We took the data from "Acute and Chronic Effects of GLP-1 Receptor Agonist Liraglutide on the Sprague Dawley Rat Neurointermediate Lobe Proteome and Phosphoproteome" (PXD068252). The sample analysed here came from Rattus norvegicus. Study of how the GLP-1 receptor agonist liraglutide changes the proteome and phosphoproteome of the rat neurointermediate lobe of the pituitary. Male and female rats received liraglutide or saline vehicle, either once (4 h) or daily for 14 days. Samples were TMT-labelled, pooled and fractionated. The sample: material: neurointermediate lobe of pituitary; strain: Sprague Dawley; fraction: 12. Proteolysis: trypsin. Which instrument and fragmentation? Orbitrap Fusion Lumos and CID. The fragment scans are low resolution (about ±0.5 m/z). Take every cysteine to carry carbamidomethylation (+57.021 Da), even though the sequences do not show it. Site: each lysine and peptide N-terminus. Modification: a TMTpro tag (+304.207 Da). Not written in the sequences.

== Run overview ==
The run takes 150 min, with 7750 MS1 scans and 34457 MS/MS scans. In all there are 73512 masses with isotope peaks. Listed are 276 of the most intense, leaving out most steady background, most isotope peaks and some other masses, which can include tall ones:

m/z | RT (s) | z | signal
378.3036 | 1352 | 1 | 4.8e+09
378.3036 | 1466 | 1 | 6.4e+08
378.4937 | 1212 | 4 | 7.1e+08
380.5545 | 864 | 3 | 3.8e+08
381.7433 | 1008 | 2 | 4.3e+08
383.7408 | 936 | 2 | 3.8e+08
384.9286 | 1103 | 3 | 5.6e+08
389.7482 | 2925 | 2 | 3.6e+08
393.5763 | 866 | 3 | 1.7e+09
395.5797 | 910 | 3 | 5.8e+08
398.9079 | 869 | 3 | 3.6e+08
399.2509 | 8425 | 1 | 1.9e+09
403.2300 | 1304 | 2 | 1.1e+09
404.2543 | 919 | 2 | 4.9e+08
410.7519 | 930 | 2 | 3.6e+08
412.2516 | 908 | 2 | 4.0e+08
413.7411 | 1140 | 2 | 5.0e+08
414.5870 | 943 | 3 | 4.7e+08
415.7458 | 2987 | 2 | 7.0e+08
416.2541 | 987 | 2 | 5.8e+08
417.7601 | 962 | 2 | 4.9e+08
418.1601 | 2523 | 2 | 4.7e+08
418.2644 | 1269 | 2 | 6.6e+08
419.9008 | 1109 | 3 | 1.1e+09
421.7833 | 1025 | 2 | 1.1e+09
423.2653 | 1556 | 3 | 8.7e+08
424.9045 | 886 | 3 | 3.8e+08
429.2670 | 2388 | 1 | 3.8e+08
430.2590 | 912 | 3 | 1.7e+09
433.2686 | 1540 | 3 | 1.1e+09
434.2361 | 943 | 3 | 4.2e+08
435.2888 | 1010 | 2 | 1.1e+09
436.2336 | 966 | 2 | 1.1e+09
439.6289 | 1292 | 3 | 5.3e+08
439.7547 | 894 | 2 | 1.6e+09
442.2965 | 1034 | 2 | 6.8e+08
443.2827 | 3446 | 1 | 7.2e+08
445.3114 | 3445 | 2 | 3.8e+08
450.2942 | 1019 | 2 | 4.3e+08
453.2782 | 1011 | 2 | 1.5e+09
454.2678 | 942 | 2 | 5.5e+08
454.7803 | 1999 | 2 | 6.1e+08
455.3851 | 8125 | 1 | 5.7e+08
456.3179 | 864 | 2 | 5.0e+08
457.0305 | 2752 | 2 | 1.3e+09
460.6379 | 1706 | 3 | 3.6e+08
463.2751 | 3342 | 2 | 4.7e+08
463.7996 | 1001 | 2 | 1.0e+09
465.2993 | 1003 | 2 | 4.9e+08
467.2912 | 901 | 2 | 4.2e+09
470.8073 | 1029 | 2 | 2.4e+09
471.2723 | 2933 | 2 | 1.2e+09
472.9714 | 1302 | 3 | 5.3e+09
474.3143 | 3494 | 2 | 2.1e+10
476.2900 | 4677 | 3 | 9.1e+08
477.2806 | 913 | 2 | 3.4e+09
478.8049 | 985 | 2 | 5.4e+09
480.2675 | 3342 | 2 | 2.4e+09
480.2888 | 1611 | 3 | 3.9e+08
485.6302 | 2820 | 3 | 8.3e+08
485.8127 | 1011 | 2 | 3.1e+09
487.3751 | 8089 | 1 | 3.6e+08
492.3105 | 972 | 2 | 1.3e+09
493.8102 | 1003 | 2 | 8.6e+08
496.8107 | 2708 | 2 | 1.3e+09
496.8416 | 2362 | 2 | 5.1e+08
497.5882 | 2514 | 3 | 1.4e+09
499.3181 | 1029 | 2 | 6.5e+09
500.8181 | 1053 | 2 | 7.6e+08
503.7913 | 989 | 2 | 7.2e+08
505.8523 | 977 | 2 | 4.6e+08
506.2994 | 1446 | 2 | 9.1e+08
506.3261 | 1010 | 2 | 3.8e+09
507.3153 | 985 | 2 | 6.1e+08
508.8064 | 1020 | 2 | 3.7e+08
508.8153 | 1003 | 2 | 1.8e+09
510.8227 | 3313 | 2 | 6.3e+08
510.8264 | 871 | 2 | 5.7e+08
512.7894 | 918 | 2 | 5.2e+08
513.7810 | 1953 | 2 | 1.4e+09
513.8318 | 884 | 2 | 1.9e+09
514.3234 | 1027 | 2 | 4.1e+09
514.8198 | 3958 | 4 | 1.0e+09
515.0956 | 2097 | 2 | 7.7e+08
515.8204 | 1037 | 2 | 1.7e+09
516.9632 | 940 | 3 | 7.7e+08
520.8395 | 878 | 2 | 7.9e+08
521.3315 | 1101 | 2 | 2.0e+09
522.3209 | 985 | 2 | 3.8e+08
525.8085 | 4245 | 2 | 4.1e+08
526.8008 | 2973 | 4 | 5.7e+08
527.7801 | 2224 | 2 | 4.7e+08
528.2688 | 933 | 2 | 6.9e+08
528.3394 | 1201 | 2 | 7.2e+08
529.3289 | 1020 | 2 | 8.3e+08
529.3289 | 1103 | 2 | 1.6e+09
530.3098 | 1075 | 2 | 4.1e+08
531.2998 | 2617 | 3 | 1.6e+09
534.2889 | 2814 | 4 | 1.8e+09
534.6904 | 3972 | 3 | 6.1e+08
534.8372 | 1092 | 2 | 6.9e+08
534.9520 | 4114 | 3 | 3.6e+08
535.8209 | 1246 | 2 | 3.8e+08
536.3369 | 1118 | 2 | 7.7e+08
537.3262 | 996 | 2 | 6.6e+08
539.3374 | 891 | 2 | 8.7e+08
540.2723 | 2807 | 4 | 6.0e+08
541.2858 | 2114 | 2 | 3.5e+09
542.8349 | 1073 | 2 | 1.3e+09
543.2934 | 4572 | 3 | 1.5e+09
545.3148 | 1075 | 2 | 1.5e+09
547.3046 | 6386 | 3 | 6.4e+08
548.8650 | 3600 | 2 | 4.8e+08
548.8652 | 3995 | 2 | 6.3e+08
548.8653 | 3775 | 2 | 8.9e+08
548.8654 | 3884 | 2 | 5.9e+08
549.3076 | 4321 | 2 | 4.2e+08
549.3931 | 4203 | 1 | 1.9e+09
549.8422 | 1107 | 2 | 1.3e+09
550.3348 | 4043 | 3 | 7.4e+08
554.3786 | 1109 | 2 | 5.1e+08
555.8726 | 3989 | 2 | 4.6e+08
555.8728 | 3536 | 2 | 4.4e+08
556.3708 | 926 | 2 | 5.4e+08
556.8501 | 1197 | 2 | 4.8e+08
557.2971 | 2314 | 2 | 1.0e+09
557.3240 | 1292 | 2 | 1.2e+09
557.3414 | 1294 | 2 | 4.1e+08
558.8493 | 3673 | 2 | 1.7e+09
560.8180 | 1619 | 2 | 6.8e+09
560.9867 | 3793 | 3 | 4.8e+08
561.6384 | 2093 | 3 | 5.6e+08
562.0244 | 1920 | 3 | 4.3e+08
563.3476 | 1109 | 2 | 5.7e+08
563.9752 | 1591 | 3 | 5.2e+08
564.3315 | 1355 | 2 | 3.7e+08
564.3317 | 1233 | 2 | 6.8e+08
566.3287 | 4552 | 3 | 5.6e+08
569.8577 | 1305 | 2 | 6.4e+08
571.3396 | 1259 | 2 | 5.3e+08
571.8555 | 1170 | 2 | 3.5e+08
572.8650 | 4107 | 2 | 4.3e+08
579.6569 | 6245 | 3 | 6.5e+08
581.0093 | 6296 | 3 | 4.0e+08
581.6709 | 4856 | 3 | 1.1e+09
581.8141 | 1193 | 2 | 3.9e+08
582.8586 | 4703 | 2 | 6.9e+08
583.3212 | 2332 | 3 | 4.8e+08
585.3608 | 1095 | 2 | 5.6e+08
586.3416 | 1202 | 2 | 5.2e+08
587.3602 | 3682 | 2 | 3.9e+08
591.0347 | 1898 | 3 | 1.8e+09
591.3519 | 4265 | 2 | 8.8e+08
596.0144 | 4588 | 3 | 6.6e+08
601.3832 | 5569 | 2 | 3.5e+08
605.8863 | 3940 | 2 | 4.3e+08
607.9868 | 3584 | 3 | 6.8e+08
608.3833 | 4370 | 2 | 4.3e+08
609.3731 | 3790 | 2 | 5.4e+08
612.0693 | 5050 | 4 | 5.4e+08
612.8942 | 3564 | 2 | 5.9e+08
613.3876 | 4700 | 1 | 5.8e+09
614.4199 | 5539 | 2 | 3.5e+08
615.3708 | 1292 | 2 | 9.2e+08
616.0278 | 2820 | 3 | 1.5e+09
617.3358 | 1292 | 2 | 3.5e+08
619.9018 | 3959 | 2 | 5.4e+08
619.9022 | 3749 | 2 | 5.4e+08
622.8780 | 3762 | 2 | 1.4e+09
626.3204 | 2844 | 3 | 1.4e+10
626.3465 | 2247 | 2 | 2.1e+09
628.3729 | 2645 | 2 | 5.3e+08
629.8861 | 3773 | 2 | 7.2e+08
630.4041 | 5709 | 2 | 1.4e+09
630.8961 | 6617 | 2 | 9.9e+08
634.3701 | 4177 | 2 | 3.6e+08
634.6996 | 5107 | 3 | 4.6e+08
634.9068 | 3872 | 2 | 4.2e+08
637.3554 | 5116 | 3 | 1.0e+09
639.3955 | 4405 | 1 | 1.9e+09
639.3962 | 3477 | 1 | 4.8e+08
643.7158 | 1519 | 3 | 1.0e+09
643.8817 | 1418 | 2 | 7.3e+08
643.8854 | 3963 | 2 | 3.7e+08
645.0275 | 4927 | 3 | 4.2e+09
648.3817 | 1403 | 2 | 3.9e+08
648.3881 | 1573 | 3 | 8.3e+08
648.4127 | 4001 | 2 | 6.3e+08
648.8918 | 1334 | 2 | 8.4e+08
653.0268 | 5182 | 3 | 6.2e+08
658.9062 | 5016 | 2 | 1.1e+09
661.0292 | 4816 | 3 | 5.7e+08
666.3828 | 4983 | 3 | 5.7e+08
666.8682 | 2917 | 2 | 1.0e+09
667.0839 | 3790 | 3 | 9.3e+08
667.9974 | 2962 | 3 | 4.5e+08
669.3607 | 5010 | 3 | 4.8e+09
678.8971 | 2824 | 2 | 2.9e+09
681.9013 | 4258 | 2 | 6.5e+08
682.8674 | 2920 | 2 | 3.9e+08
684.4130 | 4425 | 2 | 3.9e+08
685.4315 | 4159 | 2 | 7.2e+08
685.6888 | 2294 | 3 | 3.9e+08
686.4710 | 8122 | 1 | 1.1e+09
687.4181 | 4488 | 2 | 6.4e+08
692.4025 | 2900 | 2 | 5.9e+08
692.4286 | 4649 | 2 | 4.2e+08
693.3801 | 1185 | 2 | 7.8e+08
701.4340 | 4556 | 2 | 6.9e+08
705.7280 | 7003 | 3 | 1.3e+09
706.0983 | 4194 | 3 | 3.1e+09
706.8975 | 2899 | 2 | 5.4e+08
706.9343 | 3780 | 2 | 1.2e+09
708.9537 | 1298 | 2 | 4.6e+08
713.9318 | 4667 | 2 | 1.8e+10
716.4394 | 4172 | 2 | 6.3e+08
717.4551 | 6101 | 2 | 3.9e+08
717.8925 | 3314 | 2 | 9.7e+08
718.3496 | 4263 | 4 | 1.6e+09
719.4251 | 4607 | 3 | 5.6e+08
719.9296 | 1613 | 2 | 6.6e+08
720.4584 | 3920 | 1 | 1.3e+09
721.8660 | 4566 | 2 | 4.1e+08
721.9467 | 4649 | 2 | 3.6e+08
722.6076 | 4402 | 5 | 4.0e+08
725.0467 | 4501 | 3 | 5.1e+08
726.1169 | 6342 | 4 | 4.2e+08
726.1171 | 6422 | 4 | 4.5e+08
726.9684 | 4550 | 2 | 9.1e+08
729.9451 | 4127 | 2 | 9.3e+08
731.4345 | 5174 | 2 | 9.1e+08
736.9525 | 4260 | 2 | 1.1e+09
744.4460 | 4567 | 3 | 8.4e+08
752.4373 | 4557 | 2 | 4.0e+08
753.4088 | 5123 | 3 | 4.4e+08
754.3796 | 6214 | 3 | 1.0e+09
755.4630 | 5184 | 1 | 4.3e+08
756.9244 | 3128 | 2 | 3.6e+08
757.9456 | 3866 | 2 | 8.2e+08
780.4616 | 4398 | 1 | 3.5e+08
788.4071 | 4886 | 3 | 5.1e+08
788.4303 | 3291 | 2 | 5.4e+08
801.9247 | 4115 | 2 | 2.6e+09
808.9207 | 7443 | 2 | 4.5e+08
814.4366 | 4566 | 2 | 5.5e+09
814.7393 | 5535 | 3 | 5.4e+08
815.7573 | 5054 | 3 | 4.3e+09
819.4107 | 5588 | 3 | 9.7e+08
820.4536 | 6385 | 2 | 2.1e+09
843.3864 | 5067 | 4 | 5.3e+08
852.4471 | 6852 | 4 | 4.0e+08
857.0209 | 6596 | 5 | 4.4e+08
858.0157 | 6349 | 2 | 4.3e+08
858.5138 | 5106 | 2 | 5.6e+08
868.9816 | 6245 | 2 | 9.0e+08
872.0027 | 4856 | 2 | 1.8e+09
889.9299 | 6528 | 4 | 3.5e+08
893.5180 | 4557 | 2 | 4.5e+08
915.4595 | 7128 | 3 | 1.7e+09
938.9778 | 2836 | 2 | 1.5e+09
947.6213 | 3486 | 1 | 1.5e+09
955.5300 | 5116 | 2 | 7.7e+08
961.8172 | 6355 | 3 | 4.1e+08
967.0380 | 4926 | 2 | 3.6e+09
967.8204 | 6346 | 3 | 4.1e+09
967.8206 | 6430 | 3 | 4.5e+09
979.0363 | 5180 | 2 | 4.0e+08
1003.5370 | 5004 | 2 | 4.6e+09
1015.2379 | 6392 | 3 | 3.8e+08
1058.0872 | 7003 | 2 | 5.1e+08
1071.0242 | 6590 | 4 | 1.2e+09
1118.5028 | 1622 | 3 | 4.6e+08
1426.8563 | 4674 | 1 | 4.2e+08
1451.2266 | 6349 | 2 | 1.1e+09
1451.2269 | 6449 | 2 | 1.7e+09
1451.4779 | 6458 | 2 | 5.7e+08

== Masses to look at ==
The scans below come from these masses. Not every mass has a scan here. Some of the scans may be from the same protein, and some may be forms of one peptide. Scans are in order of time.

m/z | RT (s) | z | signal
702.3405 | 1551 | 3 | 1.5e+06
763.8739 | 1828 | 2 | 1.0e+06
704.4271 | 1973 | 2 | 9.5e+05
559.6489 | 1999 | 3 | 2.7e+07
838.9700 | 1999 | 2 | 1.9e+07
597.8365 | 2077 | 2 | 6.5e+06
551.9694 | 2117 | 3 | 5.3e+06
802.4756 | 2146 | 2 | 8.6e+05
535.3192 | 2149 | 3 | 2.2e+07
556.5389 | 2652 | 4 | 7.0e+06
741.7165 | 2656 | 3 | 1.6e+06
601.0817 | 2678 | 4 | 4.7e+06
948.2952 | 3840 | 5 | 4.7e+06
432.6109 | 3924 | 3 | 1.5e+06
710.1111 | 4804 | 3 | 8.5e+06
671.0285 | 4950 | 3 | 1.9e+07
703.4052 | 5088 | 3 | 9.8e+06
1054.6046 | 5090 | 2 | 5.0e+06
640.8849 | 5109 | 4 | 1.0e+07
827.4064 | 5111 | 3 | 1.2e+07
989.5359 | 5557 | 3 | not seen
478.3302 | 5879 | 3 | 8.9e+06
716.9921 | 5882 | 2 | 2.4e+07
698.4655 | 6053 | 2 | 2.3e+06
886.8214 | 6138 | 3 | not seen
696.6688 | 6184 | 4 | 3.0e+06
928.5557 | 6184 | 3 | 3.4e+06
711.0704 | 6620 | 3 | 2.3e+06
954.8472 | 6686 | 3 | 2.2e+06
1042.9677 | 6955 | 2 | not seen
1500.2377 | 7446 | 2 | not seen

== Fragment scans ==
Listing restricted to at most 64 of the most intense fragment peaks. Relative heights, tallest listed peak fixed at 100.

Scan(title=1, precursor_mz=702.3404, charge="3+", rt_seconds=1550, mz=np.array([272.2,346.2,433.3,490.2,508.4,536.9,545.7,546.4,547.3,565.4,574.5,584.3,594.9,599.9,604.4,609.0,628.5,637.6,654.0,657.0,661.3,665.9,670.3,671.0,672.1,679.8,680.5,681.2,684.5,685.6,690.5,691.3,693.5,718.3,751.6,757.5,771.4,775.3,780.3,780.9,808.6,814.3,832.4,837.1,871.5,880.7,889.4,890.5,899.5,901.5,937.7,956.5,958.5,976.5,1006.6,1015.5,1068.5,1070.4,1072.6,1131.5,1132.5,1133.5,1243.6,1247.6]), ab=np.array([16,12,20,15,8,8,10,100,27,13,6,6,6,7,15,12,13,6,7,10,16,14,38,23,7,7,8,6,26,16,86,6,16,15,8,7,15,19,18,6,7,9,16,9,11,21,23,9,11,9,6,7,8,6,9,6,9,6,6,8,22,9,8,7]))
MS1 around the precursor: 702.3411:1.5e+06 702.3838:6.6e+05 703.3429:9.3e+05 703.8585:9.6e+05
Identified fragments: 346.2 -> y4 | 490.2 -> y6 +GS | 547.3 -> y7 +G | 604.4 -> y8 +G | 661.3 -> y9 +G | 718.3 -> y10 +G | 775.3 -> y11 +G | 832.4 -> y12 +G | 889.4 -> y13 +G | 976.5 -> y14 +S | 545.7 -> y16²⁺ +GG | 574.5 -> y17²⁺ +G | 546.4 -> b2 +QI | 757.5 -> b5 +PGG | 901.5 -> b7 +GS | 1072.6 -> b10 +GGG | 609.0 -> b12²⁺ +GS | 751.6 -> b17²⁺ | 808.6 -> b19²⁺ +GG | 880.7 -> b21²⁺ +GS | 937.7 -> b23²⁺ +GG | 272.2 -> y3-NH3 | 599.9 -> b12-H2O²⁺ | 628.5 -> b13-H2O²⁺ | 657.0 -> b14-H2O²⁺ | 871.5 -> b21-H2O²⁺ | 433.3 -> b1 or y5 | 565.4 -> y17-H2O²⁺ or b11²⁺ | 665.9 -> b14²⁺ or y20-H2O²⁺ | 780.3 -> y23²⁺ or b18²⁺ | 814.3 -> y12-H2O or b6 | 837.1 -> y24²⁺ or b20²⁺ | 890.5 -> y13 13C
Candidate sequences:
1. QIPGGGSGGGGSGGGGGGGGSGGGR (0.99)

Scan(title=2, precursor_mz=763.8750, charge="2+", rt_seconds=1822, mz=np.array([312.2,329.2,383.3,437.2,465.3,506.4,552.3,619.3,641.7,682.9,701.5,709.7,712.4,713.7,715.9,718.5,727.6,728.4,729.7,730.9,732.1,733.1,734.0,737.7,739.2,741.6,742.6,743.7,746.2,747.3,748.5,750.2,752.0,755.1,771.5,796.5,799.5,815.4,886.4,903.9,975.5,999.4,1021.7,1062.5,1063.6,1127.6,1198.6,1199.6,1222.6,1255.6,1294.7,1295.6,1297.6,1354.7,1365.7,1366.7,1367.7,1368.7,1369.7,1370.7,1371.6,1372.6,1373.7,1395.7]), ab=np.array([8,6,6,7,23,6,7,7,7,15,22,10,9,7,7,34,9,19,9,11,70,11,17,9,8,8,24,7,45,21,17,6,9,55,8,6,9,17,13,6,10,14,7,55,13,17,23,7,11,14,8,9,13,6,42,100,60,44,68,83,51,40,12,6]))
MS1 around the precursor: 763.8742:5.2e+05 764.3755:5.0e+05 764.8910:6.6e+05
Identified fragments: 329.2 -> y3 +GPR | 728.4 -> y7 | 815.4 -> y8 +S | 975.5 -> y9 +C | 1062.5 -> y10 +S | 465.3 -> b1 +C | 552.3 -> b2 +S | 712.4 -> b3 +C | 799.5 -> b4 +S | 886.4 -> b5 +S | 999.4 -> b6 +L | 1127.6 -> b7 +Q | 1198.6 -> b8 +A | 1255.6 -> b9 +G | 312.2 -> y3-NH3 | 383.3 -> y4-NH3 | 437.2 -> a1 | 771.5 -> a4 | 755.1 -> parent-H2O²⁺ | 1063.6 -> y10 13C | 1199.6 -> b8 13C
Candidate sequences:
1. CSCSSLQAGPR (0.99)

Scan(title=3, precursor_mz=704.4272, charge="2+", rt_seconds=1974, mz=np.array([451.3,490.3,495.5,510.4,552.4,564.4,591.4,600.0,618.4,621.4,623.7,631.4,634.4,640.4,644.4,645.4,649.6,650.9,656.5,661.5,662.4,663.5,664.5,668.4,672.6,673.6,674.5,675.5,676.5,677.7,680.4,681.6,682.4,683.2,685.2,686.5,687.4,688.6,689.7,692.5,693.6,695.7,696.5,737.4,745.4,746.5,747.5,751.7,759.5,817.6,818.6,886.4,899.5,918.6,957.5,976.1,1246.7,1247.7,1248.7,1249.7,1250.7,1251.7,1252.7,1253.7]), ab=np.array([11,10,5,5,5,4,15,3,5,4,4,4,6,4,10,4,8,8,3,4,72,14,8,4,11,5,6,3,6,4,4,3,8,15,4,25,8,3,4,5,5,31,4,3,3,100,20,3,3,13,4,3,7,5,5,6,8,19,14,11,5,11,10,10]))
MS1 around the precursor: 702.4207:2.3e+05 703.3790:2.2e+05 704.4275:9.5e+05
Identified fragments: 451.3 -> y1 +K | 552.4 -> y2 +T | 649.6 -> y3 +P | 746.5 -> y4 +P | 817.6 -> y5 +A | 918.6 -> y6 +T | 490.3 -> b2 +GQ | 591.4 -> b3 +T | 662.4 -> b4 +A | 759.5 -> b5 +P | 957.5 -> b7 +PT | 631.4 -> y3-H2O | 644.4 -> b4-H2O | 634.4 -> a4 | 695.7 -> parent-H2O²⁺ | 663.5 -> b4 13C | 747.5 -> y4 13C | 818.6 -> y5 13C
Candidate sequences:
1. GQTAPPTK (0.99)

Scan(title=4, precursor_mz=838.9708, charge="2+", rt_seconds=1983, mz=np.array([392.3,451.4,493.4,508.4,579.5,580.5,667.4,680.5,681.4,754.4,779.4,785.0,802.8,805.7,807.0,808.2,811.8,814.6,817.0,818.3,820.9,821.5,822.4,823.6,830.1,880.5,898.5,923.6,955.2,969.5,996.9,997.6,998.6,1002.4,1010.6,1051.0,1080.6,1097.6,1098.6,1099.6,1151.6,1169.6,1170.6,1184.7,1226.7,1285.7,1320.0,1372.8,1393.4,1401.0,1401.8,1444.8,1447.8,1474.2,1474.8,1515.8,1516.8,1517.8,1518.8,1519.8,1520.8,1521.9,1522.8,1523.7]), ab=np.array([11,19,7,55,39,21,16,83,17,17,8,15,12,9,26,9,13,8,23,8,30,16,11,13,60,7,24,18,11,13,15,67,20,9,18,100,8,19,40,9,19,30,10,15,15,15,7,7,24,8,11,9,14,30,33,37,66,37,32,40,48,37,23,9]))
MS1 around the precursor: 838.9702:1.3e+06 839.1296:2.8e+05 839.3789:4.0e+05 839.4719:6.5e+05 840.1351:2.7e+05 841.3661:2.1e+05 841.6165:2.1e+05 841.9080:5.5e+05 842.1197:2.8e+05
Identified fragments: 451.4 -> y1 +K | 508.4 -> y2 +G | 579.5 -> y3 +A | 680.5 -> y4 +T | 779.4 -> y5 +V | 923.6 -> y7 +SG | 1010.6 -> y8 +S | 1097.6 -> y9 +S | 1184.7 -> y10 +S | 1285.7 -> y11 +T | 392.3 -> b1 +S | 493.4 -> b2 +T | 667.4 -> b4 +SS | 754.4 -> b5 +S | 898.5 -> b7 +SG | 997.6 -> b8 +V | 1098.6 -> b9 +T | 1169.6 -> b10 +A | 1226.7 -> b11 +G | 880.5 -> b7-H2O | 1151.6 -> b10-H2O | 969.5 -> a8 | 830.1 -> parent-H2O²⁺ | 681.4 -> y4 13C | 998.6 -> b8 13C | 1099.6 -> b9 13C | 1170.6 -> b10 13C
Candidate sequences:
1. STSSSSGVTAGK (0.99)

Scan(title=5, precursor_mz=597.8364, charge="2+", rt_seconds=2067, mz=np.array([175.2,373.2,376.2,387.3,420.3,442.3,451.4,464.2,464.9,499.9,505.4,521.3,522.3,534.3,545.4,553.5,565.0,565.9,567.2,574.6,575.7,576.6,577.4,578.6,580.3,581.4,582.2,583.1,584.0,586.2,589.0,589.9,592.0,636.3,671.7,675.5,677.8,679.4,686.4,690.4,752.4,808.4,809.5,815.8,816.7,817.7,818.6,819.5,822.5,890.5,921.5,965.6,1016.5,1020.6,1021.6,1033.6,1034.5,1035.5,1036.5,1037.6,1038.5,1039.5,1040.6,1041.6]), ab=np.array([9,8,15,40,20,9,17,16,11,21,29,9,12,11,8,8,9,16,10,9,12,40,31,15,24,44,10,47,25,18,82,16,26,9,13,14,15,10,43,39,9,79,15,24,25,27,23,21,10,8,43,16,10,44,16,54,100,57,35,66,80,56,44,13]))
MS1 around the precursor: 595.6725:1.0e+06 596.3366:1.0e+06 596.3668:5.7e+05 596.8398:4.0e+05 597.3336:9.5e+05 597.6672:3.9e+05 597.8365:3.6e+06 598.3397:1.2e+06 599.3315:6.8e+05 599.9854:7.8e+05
Identified fragments: 175.2 -> y1 +R | 387.3 -> y3 +LV | 690.4 -> y6 +SSE | 376.2 -> b1 +A | 505.4 -> b2 +E | 679.4 -> b4 +SS | 808.4 -> b5 +E | 921.5 -> b6 +L | 1020.6 -> b7 +V | 589.0 -> parent-H2O²⁺ | 809.5 -> b5 13C | 1021.6 -> b7 13C
Candidate sequences:
1. AESSELVR (0.99)

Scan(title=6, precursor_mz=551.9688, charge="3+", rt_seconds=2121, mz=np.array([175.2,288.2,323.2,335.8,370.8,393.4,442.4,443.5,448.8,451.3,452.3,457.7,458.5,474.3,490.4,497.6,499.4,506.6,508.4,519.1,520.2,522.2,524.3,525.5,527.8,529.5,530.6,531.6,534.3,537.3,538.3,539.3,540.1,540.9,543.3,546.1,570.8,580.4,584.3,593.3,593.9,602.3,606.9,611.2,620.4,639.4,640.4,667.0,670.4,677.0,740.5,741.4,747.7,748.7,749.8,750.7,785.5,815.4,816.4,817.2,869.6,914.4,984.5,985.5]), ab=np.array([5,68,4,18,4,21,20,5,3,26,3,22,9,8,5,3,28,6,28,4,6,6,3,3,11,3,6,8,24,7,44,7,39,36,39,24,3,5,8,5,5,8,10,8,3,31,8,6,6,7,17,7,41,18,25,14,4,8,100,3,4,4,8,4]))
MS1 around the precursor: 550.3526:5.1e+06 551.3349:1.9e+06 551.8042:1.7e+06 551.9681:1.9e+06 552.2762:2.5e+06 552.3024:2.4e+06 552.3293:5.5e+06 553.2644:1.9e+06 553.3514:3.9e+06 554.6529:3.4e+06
Identified fragments: 451.3 -> y1 +K | 538.3 -> y2 +S | 639.4 -> y3 +T | 740.5 -> y4 +T | 370.8 -> y4²⁺ | 869.6 -> y5 +E | 984.5 -> y6 +D | 606.9 -> y8²⁺ +LN[+0.9840] | 442.4 -> b1 +H | 670.4 -> b3 +LN[+0.9840] | 335.8 -> b3²⁺ | 785.5 -> b4 +D | 393.4 -> b4²⁺ | 914.4 -> b5 +E | 457.7 -> b5²⁺ | 508.4 -> b6²⁺ +T | 602.3 -> b8²⁺ +TS | 499.4 -> b6-H2O²⁺ | 546.1 -> parent-H2O³⁺ | 443.5 -> b1 13C | 452.3 -> y1 13C | 539.3 -> y2 13C | 640.4 -> y3 13C | 741.4 -> y4 13C | 985.5 -> y6 13C
Candidate sequences:
1. HLN[+0.9840]DETTSK (0.95)

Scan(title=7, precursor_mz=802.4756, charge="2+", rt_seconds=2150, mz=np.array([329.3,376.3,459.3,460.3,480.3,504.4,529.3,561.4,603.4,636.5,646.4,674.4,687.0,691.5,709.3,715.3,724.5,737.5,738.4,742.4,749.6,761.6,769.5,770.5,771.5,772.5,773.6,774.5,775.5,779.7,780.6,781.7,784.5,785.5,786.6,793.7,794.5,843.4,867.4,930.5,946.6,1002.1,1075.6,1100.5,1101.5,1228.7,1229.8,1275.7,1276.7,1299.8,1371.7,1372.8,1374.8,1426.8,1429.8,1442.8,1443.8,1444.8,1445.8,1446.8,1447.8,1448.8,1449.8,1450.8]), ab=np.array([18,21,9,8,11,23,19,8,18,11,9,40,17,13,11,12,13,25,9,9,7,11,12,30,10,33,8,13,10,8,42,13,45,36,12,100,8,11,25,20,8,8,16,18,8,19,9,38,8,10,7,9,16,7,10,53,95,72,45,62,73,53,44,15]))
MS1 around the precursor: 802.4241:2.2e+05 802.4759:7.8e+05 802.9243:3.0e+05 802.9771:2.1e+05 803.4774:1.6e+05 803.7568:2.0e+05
Identified fragments: 480.3 -> y4 | 709.3 -> y6 +TQ | 780.6 -> y7 +A | 867.4 -> y8 +S | 737.5 -> b1 +K | 636.5 -> b6²⁺ | 1372.8 -> b7 +T | 687.0 -> b7²⁺ | 1429.8 -> b8 +G | 691.5 -> y6-H2O | 793.7 -> parent-H2O²⁺ | 738.4 -> b1 13C | 781.7 -> y7 13C
Candidate sequences:
1. KSATQFTGR (0.90)

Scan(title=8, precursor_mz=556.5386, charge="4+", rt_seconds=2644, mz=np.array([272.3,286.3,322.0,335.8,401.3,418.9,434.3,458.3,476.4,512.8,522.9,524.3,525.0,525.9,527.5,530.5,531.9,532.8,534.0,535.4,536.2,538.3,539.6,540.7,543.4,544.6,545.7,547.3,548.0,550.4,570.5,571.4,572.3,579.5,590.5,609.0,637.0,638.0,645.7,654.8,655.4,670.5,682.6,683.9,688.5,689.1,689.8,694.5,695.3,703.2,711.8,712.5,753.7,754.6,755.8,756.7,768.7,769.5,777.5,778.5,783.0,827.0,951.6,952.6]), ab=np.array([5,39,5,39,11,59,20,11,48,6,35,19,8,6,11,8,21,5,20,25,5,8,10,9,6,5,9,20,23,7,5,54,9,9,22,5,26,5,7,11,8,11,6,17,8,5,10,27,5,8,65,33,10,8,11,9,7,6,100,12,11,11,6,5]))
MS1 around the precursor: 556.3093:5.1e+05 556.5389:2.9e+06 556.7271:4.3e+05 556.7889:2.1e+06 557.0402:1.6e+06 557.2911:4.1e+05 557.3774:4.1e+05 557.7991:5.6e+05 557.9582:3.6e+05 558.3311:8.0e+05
Identified fragments: 418.9 -> y4²⁺ | 951.6 -> y5 +N[+0.9840] | 476.4 -> y5²⁺ | 534.0 -> y6²⁺ +D | 590.5 -> y7²⁺ +I | 654.8 -> y8²⁺ +E | 711.8 -> y9²⁺ +N | 777.5 -> y10²⁺ +M | 827.0 -> y11²⁺ +V | 434.3 -> b1 +E | 571.4 -> b2 +H | 286.3 -> b2²⁺ | 670.5 -> b3 +V | 335.8 -> b3²⁺ | 401.3 -> b4²⁺ +M | 458.3 -> b5²⁺ +N | 522.9 -> b6²⁺ +E | 579.5 -> b7²⁺ +I | 637.0 -> b8²⁺ +D | 694.5 -> b9²⁺ +N[+0.9840] | 683.9 -> b12³⁺ +NKD | 272.3 -> y2-H2O | 543.4 -> a2 | 572.3 -> b2 13C
Candidate sequences:
1. EHVMNEIDN[+0.9840]NKDR (0.95)

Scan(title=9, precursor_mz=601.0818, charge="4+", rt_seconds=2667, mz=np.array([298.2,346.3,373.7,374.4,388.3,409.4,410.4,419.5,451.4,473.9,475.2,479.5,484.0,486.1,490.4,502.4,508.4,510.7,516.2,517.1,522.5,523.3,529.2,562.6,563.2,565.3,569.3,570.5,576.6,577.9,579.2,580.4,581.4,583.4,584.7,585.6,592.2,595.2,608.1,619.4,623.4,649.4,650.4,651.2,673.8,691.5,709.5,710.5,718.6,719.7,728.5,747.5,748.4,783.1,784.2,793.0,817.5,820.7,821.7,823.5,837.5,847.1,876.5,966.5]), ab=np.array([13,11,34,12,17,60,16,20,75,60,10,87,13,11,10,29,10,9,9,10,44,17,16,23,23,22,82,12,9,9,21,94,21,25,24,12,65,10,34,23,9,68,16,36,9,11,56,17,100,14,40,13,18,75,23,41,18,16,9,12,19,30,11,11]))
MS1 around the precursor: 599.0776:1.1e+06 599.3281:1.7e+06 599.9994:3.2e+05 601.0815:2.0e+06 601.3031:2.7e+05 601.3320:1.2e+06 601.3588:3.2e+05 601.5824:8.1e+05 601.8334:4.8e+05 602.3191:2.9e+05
Identified fragments: 451.4 -> y1 +K | 580.4 -> y2 +E | 709.5 -> y3 +E | 837.5 -> y4 +Q | 419.5 -> y4²⁺ | 966.5 -> y5 +E | 484.0 -> y5²⁺ | 728.5 -> y7²⁺ +GK | 793.0 -> y8²⁺ +E | 649.4 -> b3 +TEN | 817.5 -> b5 +PA | 473.9 -> b6²⁺ +E | 502.4 -> b7²⁺ +G | 718.6 -> b8²⁺ +K | 783.1 -> b9²⁺ +E | 847.1 -> b10²⁺ +Q | 581.4 -> y2 13C | 650.4 -> b3 13C | 710.5 -> y3 13C
Candidate sequences:
1. TENPAEGKEQEEK (0.99)

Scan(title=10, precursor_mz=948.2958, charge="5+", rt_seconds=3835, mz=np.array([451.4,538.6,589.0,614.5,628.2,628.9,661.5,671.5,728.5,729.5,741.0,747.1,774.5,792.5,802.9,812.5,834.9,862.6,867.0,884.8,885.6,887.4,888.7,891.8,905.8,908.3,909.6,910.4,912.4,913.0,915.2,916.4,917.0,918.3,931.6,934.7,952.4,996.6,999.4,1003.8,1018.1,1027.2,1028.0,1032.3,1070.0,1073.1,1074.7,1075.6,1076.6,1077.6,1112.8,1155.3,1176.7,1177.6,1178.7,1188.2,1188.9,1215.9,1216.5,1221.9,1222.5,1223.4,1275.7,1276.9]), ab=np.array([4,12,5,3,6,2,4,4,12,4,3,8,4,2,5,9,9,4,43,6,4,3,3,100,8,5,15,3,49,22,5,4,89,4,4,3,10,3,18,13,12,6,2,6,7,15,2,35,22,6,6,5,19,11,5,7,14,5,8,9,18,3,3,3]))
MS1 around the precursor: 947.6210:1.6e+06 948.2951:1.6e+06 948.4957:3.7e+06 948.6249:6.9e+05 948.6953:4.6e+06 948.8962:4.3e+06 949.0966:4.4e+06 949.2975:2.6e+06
Identified fragments: 451.4 -> y1 +K | 614.5 -> y2 +Y | 671.5 -> y3 +G | 728.5 -> y4 +G | 891.8 -> y5 +Y | 1075.6 -> y7 +PS | 538.6 -> y7²⁺ | 1176.7 -> y8 +T | 1275.7 -> y9 +V | 812.5 -> b19³⁺ | 1221.9 -> b29³⁺ | 729.5 -> y4 13C | 1076.6 -> y7 13C | 1177.6 -> y8 13C | 1276.9 -> y9 13C
Candidate sequences:
1. RPTEQQQPQPHHIPTSAPVYQQPQQQQVTPSYGGYK (0.90)

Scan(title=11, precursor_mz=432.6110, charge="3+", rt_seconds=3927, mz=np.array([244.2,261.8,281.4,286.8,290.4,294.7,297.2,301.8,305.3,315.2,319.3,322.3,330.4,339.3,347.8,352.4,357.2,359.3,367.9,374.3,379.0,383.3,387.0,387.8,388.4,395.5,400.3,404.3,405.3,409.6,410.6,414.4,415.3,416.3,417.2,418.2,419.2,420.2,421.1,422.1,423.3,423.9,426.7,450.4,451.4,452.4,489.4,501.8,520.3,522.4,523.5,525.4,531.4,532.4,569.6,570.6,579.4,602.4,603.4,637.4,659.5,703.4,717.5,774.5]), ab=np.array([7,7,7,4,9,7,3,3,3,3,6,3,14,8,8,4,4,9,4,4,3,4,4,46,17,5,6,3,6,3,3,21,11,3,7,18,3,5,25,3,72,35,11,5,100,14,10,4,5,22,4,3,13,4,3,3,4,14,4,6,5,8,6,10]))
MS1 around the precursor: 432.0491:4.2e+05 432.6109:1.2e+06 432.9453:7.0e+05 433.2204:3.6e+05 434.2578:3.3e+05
Identified fragments: 451.4 -> y1 +K | 522.4 -> y2 +A | 637.4 -> y3 +D | 347.8 -> y4²⁺ +G | 404.3 -> y5²⁺ +L | 489.4 -> b2 +AL | 602.4 -> b3 +L | 659.5 -> b4 +G | 330.4 -> b4²⁺ | 774.5 -> b5 +D | 387.8 -> b5²⁺ | 423.3 -> b6²⁺ +A | 414.4 -> b6-H2O²⁺ | 426.7 -> parent-H2O³⁺ | 452.4 -> y1 13C | 523.5 -> y2 13C | 603.4 -> b3 13C
Candidate sequences:
1. ALLGDAK (0.35)

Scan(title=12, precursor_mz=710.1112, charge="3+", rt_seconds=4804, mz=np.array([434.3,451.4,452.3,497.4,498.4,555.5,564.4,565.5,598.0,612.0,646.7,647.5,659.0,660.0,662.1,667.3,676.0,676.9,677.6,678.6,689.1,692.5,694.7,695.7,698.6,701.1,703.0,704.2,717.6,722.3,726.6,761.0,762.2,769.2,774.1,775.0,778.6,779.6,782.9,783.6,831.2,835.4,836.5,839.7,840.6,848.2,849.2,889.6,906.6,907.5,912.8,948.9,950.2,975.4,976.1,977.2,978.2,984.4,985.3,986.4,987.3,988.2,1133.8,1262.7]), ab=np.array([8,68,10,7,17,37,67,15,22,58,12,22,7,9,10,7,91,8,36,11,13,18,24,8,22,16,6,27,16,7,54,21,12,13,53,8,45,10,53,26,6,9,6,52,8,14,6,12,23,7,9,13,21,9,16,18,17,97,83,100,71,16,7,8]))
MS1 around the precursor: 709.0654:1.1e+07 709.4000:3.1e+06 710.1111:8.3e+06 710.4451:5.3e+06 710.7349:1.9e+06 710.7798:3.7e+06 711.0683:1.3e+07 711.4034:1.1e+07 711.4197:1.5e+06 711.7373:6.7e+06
Identified fragments: 451.4 -> y1 +K | 564.4 -> y2 +L | 677.6 -> y3 +L | 778.6 -> y4 +T | 906.6 -> y5 +Q | 1133.8 -> y7 +NI | 1262.7 -> y8 +E | 848.2 -> y9²⁺ +K | 498.4 -> b3²⁺ +EKE | 555.5 -> b4²⁺ +N | 612.0 -> b5²⁺ +I | 676.0 -> b6²⁺ +Q | 726.6 -> b7²⁺ +T | 782.9 -> b8²⁺ +L | 839.7 -> b9²⁺ +L | 889.6 -> y5-NH3 | 717.6 -> b7-H2O²⁺ | 774.1 -> b8-H2O²⁺ | 704.2 -> parent-H2O³⁺ | 452.3 -> y1 13C | 565.5 -> y2 13C | 678.6 -> y3 13C | 779.6 -> y4 13C | 907.5 -> y5 13C
Candidate sequences:
1. EKENIQTLLK (0.99)

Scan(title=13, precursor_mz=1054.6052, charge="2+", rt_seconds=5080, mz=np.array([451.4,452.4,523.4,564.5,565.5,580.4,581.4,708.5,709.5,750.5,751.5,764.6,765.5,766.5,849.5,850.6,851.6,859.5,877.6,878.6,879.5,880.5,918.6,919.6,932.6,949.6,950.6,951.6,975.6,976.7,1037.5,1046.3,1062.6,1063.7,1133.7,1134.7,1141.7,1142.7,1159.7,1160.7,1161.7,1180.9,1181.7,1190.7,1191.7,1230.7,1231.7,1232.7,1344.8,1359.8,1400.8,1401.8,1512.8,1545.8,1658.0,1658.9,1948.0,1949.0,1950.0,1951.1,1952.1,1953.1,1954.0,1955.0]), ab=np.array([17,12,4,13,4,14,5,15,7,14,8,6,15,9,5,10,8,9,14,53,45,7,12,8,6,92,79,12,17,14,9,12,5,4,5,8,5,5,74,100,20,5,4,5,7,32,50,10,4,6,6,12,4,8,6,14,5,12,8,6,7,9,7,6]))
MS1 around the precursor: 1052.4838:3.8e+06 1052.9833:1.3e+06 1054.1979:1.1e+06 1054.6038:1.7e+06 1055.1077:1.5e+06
Identified fragments: 451.4 -> y1 +K | 564.5 -> y2 +L | 750.5 -> y4 +GE | 918.6 -> y6 +PA | 975.6 -> y7 +G | 1062.6 -> y8 +S | 1159.7 -> y9 +P | 1230.7 -> y10 +A | 1400.8 -> y12 +GI | 580.4 -> b2 +FQ | 708.5 -> b3 +Q | 765.5 -> b4 +G | 878.6 -> b5 +I | 949.6 -> b6 +A | 1133.7 -> b8 +PS | 1190.7 -> b9 +G | 1658.0 -> b14 | 1141.7 -> y9-H2O | 932.6 -> b6-NH3 | 850.6 -> a5 | 565.5 -> y2 13C | 581.4 -> b2 13C | 709.5 -> b3 13C | 751.5 -> y4 13C | 766.5 -> b4 13C | 919.6 -> y6 13C | 1063.7 -> y8 13C
Candidate sequences:
1. FQQGIAPSGPAGELK (0.99)

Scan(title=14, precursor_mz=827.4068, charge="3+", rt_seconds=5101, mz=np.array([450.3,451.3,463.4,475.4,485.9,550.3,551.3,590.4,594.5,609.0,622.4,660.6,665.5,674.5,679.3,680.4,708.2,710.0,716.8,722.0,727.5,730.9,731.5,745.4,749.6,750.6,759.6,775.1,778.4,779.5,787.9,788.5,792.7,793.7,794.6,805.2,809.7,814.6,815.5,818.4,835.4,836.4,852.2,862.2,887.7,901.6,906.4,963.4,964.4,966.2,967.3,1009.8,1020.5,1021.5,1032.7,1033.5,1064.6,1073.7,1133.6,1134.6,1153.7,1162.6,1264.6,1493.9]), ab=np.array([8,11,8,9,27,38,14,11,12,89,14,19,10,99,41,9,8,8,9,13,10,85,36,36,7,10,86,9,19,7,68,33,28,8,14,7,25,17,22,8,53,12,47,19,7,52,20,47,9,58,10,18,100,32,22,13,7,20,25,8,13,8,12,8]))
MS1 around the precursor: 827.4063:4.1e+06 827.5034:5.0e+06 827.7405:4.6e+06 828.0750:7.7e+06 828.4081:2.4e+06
Identified fragments: 550.3 -> y4 | 679.3 -> y5 +E | 778.4 -> y6 +V | 835.4 -> y7 +G | 906.4 -> y8 +A | 963.4 -> y9 +G | 1020.5 -> y10 +G | 1133.6 -> y11 +L | 1264.6 -> y12 +M | 590.4 -> b3 +TAI | 727.5 -> b4 +H | 450.3 -> b6²⁺ +TA | 485.9 -> b7²⁺ +A | 609.0 -> b9²⁺ +MD | 674.5 -> b10²⁺ +M | 730.9 -> b11²⁺ +L | 759.6 -> b12²⁺ +G | 787.9 -> b13²⁺ +G | 852.2 -> b15²⁺ +AG | 901.6 -> b16²⁺ +V | 966.2 -> b17²⁺ +E | 1009.8 -> b18²⁺ +S | 1073.7 -> b19²⁺ +Q | 1153.7 -> b20²⁺ +C | 665.5 -> b10-H2O²⁺ | 722.0 -> b11-H2O²⁺ | 750.6 -> b12-H2O²⁺ | 814.6 -> b14-H2O²⁺ | 1064.6 -> b19-H2O²⁺ | 680.4 -> y5 13C | 779.5 -> y6 13C | 836.4 -> y7 13C | 964.4 -> y9 13C | 1021.5 -> y10 13C | 1134.6 -> y11 13C
Candidate sequences:
1. TAIHTAAMDMLGGAGVESQCR (0.99)

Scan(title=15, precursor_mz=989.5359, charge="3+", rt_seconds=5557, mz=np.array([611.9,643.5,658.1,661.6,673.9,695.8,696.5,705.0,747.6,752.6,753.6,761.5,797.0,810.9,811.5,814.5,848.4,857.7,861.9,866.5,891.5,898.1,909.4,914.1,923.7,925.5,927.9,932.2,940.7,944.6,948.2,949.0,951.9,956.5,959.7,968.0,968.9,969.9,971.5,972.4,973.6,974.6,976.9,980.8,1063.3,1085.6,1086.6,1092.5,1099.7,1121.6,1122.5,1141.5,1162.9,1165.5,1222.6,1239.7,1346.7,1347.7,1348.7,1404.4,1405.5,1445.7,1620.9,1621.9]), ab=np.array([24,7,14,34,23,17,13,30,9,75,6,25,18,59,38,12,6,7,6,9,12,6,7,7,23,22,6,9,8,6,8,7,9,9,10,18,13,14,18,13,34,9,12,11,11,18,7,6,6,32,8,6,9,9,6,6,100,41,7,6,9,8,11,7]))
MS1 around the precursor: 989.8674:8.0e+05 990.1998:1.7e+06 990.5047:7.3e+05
Identified fragments: 866.5 -> y5 | 1121.6 -> y8 +PSA | 1346.7 -> y10 +PQ | 673.9 -> y10²⁺ | 1445.7 -> y11 +V | 1085.6 -> b6 | 1222.6 -> b7 +H | 611.9 -> b7²⁺ | 661.6 -> b8²⁺ +V | 705.0 -> b9²⁺ +S | 761.5 -> b10²⁺ +L | 1620.9 -> b11 +V | 810.9 -> b11²⁺ | 923.7 -> b13²⁺ +PQ | 848.4 -> y5-H2O | 814.5 -> y13-H2O²⁺ | 752.6 -> b10-H2O²⁺ | 1092.5 -> b17-H2O²⁺ | 1086.6 -> b6 13C | 1122.5 -> y8 13C | 1347.7 -> y10 13C | 1621.9 -> b11 13C
Candidate sequences:
1. ENFYNIHVSLVPQPSATGEQK (0.99)

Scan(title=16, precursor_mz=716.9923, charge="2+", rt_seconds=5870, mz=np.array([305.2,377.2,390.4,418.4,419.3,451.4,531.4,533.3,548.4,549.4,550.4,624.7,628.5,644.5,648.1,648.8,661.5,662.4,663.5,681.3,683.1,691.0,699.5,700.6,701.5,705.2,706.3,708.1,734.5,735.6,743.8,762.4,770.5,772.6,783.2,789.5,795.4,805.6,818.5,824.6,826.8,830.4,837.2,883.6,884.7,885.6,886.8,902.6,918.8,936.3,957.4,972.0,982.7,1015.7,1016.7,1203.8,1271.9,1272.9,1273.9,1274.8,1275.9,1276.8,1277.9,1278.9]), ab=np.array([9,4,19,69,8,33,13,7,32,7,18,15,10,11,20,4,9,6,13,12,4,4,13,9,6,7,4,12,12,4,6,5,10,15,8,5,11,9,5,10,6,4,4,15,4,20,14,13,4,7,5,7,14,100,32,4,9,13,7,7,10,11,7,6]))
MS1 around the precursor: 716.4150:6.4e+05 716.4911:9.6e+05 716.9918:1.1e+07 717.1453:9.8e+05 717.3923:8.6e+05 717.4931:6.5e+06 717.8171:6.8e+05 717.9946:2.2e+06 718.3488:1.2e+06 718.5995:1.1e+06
Identified fragments: 451.4 -> y1 +K | 550.4 -> y2 +V | 663.5 -> y3 +I | 734.5 -> y4 +A | 805.6 -> y5 +A | 918.8 -> y6 +L | 1015.7 -> y7 +P | 418.4 -> b1 +L | 628.5 -> b3 +PL | 699.5 -> b4 +A | 770.5 -> b5 +A | 883.6 -> b6 +I | 982.7 -> b7 +V | 533.3 -> y2-NH3 | 390.4 -> a1 | 708.1 -> parent-H2O²⁺ | 419.3 -> b1 13C | 735.6 -> y4 13C | 884.7 -> b6 13C | 1016.7 -> y7 13C
Candidate sequences:
1. LPLAAIVK (0.99)

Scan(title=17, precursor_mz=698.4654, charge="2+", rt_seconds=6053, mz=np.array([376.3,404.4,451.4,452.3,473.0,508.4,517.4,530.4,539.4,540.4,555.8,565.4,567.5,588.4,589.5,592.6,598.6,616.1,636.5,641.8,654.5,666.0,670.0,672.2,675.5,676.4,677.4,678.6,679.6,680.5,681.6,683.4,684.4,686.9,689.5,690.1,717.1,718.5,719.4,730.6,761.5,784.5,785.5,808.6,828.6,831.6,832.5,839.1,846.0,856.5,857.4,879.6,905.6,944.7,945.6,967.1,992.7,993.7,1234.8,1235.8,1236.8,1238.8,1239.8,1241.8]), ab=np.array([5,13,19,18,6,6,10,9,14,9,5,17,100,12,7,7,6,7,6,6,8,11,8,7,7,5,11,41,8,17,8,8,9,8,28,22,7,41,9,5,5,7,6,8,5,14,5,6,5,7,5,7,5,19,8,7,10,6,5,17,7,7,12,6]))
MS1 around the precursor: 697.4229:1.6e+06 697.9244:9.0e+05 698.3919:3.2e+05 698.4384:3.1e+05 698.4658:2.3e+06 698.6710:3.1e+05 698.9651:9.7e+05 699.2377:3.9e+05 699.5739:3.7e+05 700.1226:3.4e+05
Identified fragments: 451.4 -> y1 +K | 718.5 -> y4 +PGL | 831.6 -> y5 +I | 944.7 -> y6 +I | 473.0 -> y6²⁺ | 452.3 -> b1 +F | 565.4 -> b2 +I | 678.6 -> b3 +I | 832.5 -> b5 +PG | 689.5 -> parent-H2O²⁺ | 679.6 -> b3 13C | 719.4 -> y4 13C
Candidate sequences:
1. FIIPGLK (0.30)
2. FLLPGLK (0.30)
3. FILPGIK (0.30)
The sequence fits with Ile and with Leu.

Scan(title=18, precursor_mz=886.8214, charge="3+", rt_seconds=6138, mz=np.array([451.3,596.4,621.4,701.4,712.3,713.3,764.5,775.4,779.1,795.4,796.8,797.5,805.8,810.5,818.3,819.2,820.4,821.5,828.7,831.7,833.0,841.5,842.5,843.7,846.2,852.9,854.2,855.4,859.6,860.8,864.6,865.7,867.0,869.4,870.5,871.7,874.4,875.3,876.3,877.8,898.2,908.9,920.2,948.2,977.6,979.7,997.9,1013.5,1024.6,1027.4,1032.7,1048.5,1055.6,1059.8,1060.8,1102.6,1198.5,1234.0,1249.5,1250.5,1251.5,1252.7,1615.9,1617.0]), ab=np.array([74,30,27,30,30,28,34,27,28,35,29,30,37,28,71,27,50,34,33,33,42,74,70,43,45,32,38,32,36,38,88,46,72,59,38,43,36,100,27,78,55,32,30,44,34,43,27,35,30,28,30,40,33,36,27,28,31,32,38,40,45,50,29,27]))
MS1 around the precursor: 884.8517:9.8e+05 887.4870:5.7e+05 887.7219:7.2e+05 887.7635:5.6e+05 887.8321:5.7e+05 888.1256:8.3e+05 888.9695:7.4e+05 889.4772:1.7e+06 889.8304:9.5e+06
Identified fragments: 451.3 -> y1 +K | 701.4 -> y3 +YS | 864.6 -> y4 +Y | 977.6 -> y5 +L | 1048.5 -> y6 +A | 779.1 -> y11²⁺ | 775.4 -> b5 | 1102.6 -> b8 +LVD | 805.8 -> b13²⁺ | 841.5 -> b14²⁺ +A | 898.2 -> b15²⁺ +L | 979.7 -> b16²⁺ +Y | 796.8 -> b13-H2O²⁺ | 865.7 -> y4 13C
Candidate sequences:
1. GADLNLVDSLGHNALYYSK (0.98)

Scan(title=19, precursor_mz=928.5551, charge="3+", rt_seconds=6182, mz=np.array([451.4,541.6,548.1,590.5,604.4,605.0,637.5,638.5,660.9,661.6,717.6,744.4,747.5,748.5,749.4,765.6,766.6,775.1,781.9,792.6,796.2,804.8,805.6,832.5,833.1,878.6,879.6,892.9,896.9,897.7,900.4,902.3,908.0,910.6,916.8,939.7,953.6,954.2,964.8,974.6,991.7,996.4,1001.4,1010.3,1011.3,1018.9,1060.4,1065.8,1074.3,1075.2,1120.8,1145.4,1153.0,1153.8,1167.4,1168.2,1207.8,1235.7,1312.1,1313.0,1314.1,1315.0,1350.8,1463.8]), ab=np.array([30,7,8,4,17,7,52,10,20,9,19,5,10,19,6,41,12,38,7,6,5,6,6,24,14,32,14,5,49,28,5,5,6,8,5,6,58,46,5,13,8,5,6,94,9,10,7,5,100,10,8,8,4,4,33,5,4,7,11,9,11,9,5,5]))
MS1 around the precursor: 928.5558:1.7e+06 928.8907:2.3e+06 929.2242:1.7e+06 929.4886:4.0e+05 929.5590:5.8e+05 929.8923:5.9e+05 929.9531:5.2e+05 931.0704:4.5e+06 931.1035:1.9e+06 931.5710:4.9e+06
Identified fragments: 451.4 -> y1 +K | 637.5 -> y2 +W | 765.6 -> y3 +Q | 878.6 -> y4 +I | 991.7 -> y5 +L | 1120.8 -> y6 +E | 1235.7 -> y7 +D | 1350.8 -> y8 +D | 1463.8 -> y9 +L | 548.1 -> b4²⁺ | 1207.8 -> b5 +I | 604.4 -> b5²⁺ | 660.9 -> b6²⁺ +I | 717.6 -> b7²⁺ +L | 775.1 -> b8²⁺ +D | 832.5 -> b9²⁺ +D | 896.9 -> b10²⁺ +E | 953.6 -> b11²⁺ +L | 1010.3 -> b12²⁺ +I | 1074.3 -> b13²⁺ +Q | 1167.4 -> b14²⁺ +W | 747.5 -> y3-H2O | 748.5 -> y3-NH3 | 974.6 -> y5-NH3 | 638.5 -> y2 13C | 749.4 -> y3-NH3 13C | 766.6 -> y3 13C | 879.6 -> y4 13C
Candidate sequences:
1. KQQTIILDDELIQWK (0.99)

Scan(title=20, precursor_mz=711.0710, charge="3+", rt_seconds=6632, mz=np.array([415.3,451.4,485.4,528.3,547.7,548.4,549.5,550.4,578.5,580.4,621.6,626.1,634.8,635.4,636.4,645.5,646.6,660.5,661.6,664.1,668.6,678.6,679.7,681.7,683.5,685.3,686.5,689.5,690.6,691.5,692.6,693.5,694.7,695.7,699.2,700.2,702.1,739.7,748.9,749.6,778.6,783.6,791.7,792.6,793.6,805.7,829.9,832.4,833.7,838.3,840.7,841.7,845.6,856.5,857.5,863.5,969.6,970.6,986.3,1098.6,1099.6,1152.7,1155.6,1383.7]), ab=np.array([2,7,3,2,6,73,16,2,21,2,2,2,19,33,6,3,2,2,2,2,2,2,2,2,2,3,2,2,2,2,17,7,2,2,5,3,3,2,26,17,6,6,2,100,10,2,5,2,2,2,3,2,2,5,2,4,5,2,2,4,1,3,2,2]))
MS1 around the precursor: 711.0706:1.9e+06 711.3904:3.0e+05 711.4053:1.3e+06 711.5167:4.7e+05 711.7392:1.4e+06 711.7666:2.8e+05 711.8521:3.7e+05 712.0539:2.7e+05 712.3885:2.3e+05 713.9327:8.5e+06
Identified fragments: 451.4 -> y1 +K | 548.4 -> y2 +P | 635.4 -> y3 +S | 863.5 -> y5 +DL | 856.5 -> b5 | 969.6 -> b6 +L | 1098.6 -> b7 +E | 1155.6 -> b8 +G | 578.5 -> b8²⁺ | 634.8 -> b9²⁺ +L | 1383.7 -> b10 +D | 692.6 -> b10²⁺ | 748.9 -> b11²⁺ +L | 792.6 -> b12²⁺ +S | 845.6 -> y5-H2O | 528.3 -> b3-H2O | 683.5 -> b10-H2O²⁺ | 783.6 -> b12-H2O²⁺ | 549.5 -> y2 13C | 636.4 -> y3 13C | 857.5 -> b5 13C | 970.6 -> b6 13C | 1099.6 -> b7 13C
Candidate sequences:
1. SGPFYLEGLDLSPK (0.99)

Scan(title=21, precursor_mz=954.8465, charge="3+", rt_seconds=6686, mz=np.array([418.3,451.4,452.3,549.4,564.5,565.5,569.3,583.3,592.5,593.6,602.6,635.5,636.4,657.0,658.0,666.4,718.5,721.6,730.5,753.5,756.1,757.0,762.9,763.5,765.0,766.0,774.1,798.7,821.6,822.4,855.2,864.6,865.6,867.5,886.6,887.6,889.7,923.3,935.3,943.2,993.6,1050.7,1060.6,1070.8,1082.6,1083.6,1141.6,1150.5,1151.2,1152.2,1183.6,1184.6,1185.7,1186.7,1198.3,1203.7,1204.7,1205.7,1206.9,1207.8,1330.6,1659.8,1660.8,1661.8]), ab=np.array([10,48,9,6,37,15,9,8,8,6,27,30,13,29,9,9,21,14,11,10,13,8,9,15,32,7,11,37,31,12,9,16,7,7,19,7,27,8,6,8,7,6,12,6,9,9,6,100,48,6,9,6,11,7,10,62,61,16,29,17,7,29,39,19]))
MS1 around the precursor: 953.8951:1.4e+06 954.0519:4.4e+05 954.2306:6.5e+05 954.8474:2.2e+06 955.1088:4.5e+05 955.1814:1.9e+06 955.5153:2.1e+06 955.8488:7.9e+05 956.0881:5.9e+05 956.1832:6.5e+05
Identified fragments: 451.4 -> y1 +K | 564.5 -> y2 +L | 635.5 -> y3 +A | 763.5 -> y4 +Q | 864.6 -> y5 +T | 993.6 -> y6 +E | 1203.7 -> y8 +PL | 602.6 -> y8²⁺ | 418.3 -> b1 +L | 549.4 -> b2 +M | 867.5 -> b5 +CTG | 1082.6 -> b7 +SQ | 1183.6 -> b8 +T | 592.5 -> b8²⁺ | 1330.6 -> b9 +F | 730.5 -> b10²⁺ +E | 774.1 -> b11²⁺ +S | 1659.8 -> b12 +L | 1050.7 -> b16²⁺ | 1150.5 -> b18²⁺ +QA | 1206.9 -> b19²⁺ +L | 1185.7 -> y8-H2O | 721.6 -> b10-H2O²⁺ | 765.0 -> b11-H2O²⁺ | 821.6 -> b12-H2O²⁺ | 452.3 -> y1 13C | 565.5 -> y2 13C | 636.4 -> y3 13C | 865.6 -> y5 13C | 1184.6 -> b8 13C
Candidate sequences:
1. LMCTGSQTFESLPLETQALK (0.99)

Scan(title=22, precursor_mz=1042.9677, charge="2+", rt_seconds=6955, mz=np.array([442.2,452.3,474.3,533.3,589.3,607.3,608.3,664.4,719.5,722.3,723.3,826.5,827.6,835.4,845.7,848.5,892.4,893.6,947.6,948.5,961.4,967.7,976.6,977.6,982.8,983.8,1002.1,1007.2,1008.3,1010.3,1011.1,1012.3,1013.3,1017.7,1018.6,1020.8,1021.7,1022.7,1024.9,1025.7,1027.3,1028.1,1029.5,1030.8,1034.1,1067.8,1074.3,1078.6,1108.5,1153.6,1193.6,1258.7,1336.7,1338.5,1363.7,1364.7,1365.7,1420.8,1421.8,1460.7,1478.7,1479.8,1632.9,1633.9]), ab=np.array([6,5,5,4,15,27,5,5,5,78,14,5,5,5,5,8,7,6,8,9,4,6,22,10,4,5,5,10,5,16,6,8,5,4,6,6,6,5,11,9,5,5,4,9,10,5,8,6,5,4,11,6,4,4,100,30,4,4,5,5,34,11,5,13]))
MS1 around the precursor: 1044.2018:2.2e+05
Identified fragments: 607.3 -> y5 | 722.3 -> y6 +D | 835.4 -> y7 +L | 892.4 -> y8 +G | 1108.5 -> y10 +TD | 533.3 -> b2 +EV | 719.5 -> b3 +W | 848.5 -> b4 +E | 977.6 -> b5 +E | 1078.6 -> b6 +T | 1193.6 -> b7 +D | 1363.7 -> b9 +GL | 1478.7 -> b10 +D | 589.3 -> y5-H2O | 1460.7 -> b10-H2O | 1034.1 -> parent-H2O²⁺ | 608.3 -> y5 13C | 723.3 -> y6 13C | 1364.7 -> b9 13C | 1479.8 -> b10 13C
Candidate sequences:
1. EVWEETDGLDPNDFD (0.99)

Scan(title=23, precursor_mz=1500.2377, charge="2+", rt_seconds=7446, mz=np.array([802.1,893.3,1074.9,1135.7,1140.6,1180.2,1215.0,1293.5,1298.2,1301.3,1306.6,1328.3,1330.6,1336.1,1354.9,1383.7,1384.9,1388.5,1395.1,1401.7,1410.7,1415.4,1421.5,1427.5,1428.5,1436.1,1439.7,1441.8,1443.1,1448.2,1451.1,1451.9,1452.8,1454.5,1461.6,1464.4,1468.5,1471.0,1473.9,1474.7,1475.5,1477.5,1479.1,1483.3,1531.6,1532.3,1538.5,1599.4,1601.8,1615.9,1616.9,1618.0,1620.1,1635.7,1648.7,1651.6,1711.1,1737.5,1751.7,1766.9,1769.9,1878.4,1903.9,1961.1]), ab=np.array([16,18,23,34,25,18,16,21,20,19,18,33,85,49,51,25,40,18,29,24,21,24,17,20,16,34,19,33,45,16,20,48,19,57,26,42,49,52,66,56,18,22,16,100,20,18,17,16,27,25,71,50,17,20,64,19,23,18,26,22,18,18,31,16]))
Identified fragments: no ion series assigned
Candidate sequences: no confident match

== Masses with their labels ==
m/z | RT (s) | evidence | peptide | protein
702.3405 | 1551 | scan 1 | QIPGGGSGGGGSGGGGGGGGSGGGR | Srp68
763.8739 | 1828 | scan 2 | CSCSSLQAGPR | Klhdc8b
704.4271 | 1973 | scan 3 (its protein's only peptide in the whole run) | GQTAPPTK | Arhgap8 (rests on one peptide)
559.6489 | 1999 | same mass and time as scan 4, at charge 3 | STSSSSGVTAGK | Immt
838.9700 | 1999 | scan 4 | STSSSSGVTAGK | Immt
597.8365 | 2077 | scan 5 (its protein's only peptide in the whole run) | AESSELVR | P4htm (rests on one peptide)
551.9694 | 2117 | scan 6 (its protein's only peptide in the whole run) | HLN[+0.9840]DETTSK | Cyrib (rests on one peptide)
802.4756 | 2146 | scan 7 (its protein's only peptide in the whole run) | KSATQFTGR | Naxe (rests on one peptide)
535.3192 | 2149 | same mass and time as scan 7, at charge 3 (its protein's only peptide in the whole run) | KSATQFTGR | Naxe (rests on one peptide)
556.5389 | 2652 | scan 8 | EHVMNEIDN[+0.9840]NKDR | Nucb2
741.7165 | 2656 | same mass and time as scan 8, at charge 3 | EHVMNEIDN[+0.9840]NKDR | Nucb2
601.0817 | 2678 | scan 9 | TENPAEGKEQEEK | Matr3
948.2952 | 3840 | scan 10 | RPTEQQQPQPHHIPTSAPVYQQPQQQQVTPSYGGYK | Lasp1
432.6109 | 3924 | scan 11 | ALLGDAK (only a guess) | Apob, if the peptide is right
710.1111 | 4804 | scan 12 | EKENIQTLLK | Rai14
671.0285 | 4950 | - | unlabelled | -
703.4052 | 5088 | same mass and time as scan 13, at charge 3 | FQQGIAPSGPAGELK | Nucb2
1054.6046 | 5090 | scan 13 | FQQGIAPSGPAGELK | Nucb2
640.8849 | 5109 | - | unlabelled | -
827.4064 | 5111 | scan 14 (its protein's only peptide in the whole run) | TAIHTAAMDMLGGAGVESQCR | Hsdl2 (rests on one peptide)
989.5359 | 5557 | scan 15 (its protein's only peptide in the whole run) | ENFYNIHVSLVPQPSATGEQK | Ctps2 (rests on one peptide)
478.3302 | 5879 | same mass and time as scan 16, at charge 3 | LPLAAIVK | Mta2
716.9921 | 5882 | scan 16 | LPLAAIVK | Mta2
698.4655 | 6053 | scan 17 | FIIPGLK (I or L uncertain) | Apob
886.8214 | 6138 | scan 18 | GADLNLVDSLGHNALYYSK | Rai14
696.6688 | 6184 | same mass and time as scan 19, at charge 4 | KQQTIILDDELIQWK | Stat5a (or a close relative)
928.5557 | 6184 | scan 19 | KQQTIILDDELIQWK | Stat5a (or a close relative)
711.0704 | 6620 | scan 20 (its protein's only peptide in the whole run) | SGPFYLEGLDLSPK | Npr2 (rests on one peptide)
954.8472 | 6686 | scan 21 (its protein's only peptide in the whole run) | LMCTGSQTFESLPLETQALK | Efl1 (rests on one peptide)
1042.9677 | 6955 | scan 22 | EVWEETDGLDPNDFD | Nucb2
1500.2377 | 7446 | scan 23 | unlabelled | -

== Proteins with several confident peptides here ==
- Scans 8, 13 and 22: 3 peptides of Nucleobindin-2 (Nucb2, Q9JI85). These scans cover residues 231-245, 299-311 and 401-415 of its 420 residues.
- Scans 12 and 18: 2 peptides of Ankycorbin (Rai14, Q5U312). These scans cover residues 208-226 and 832-841 of its 978 residues.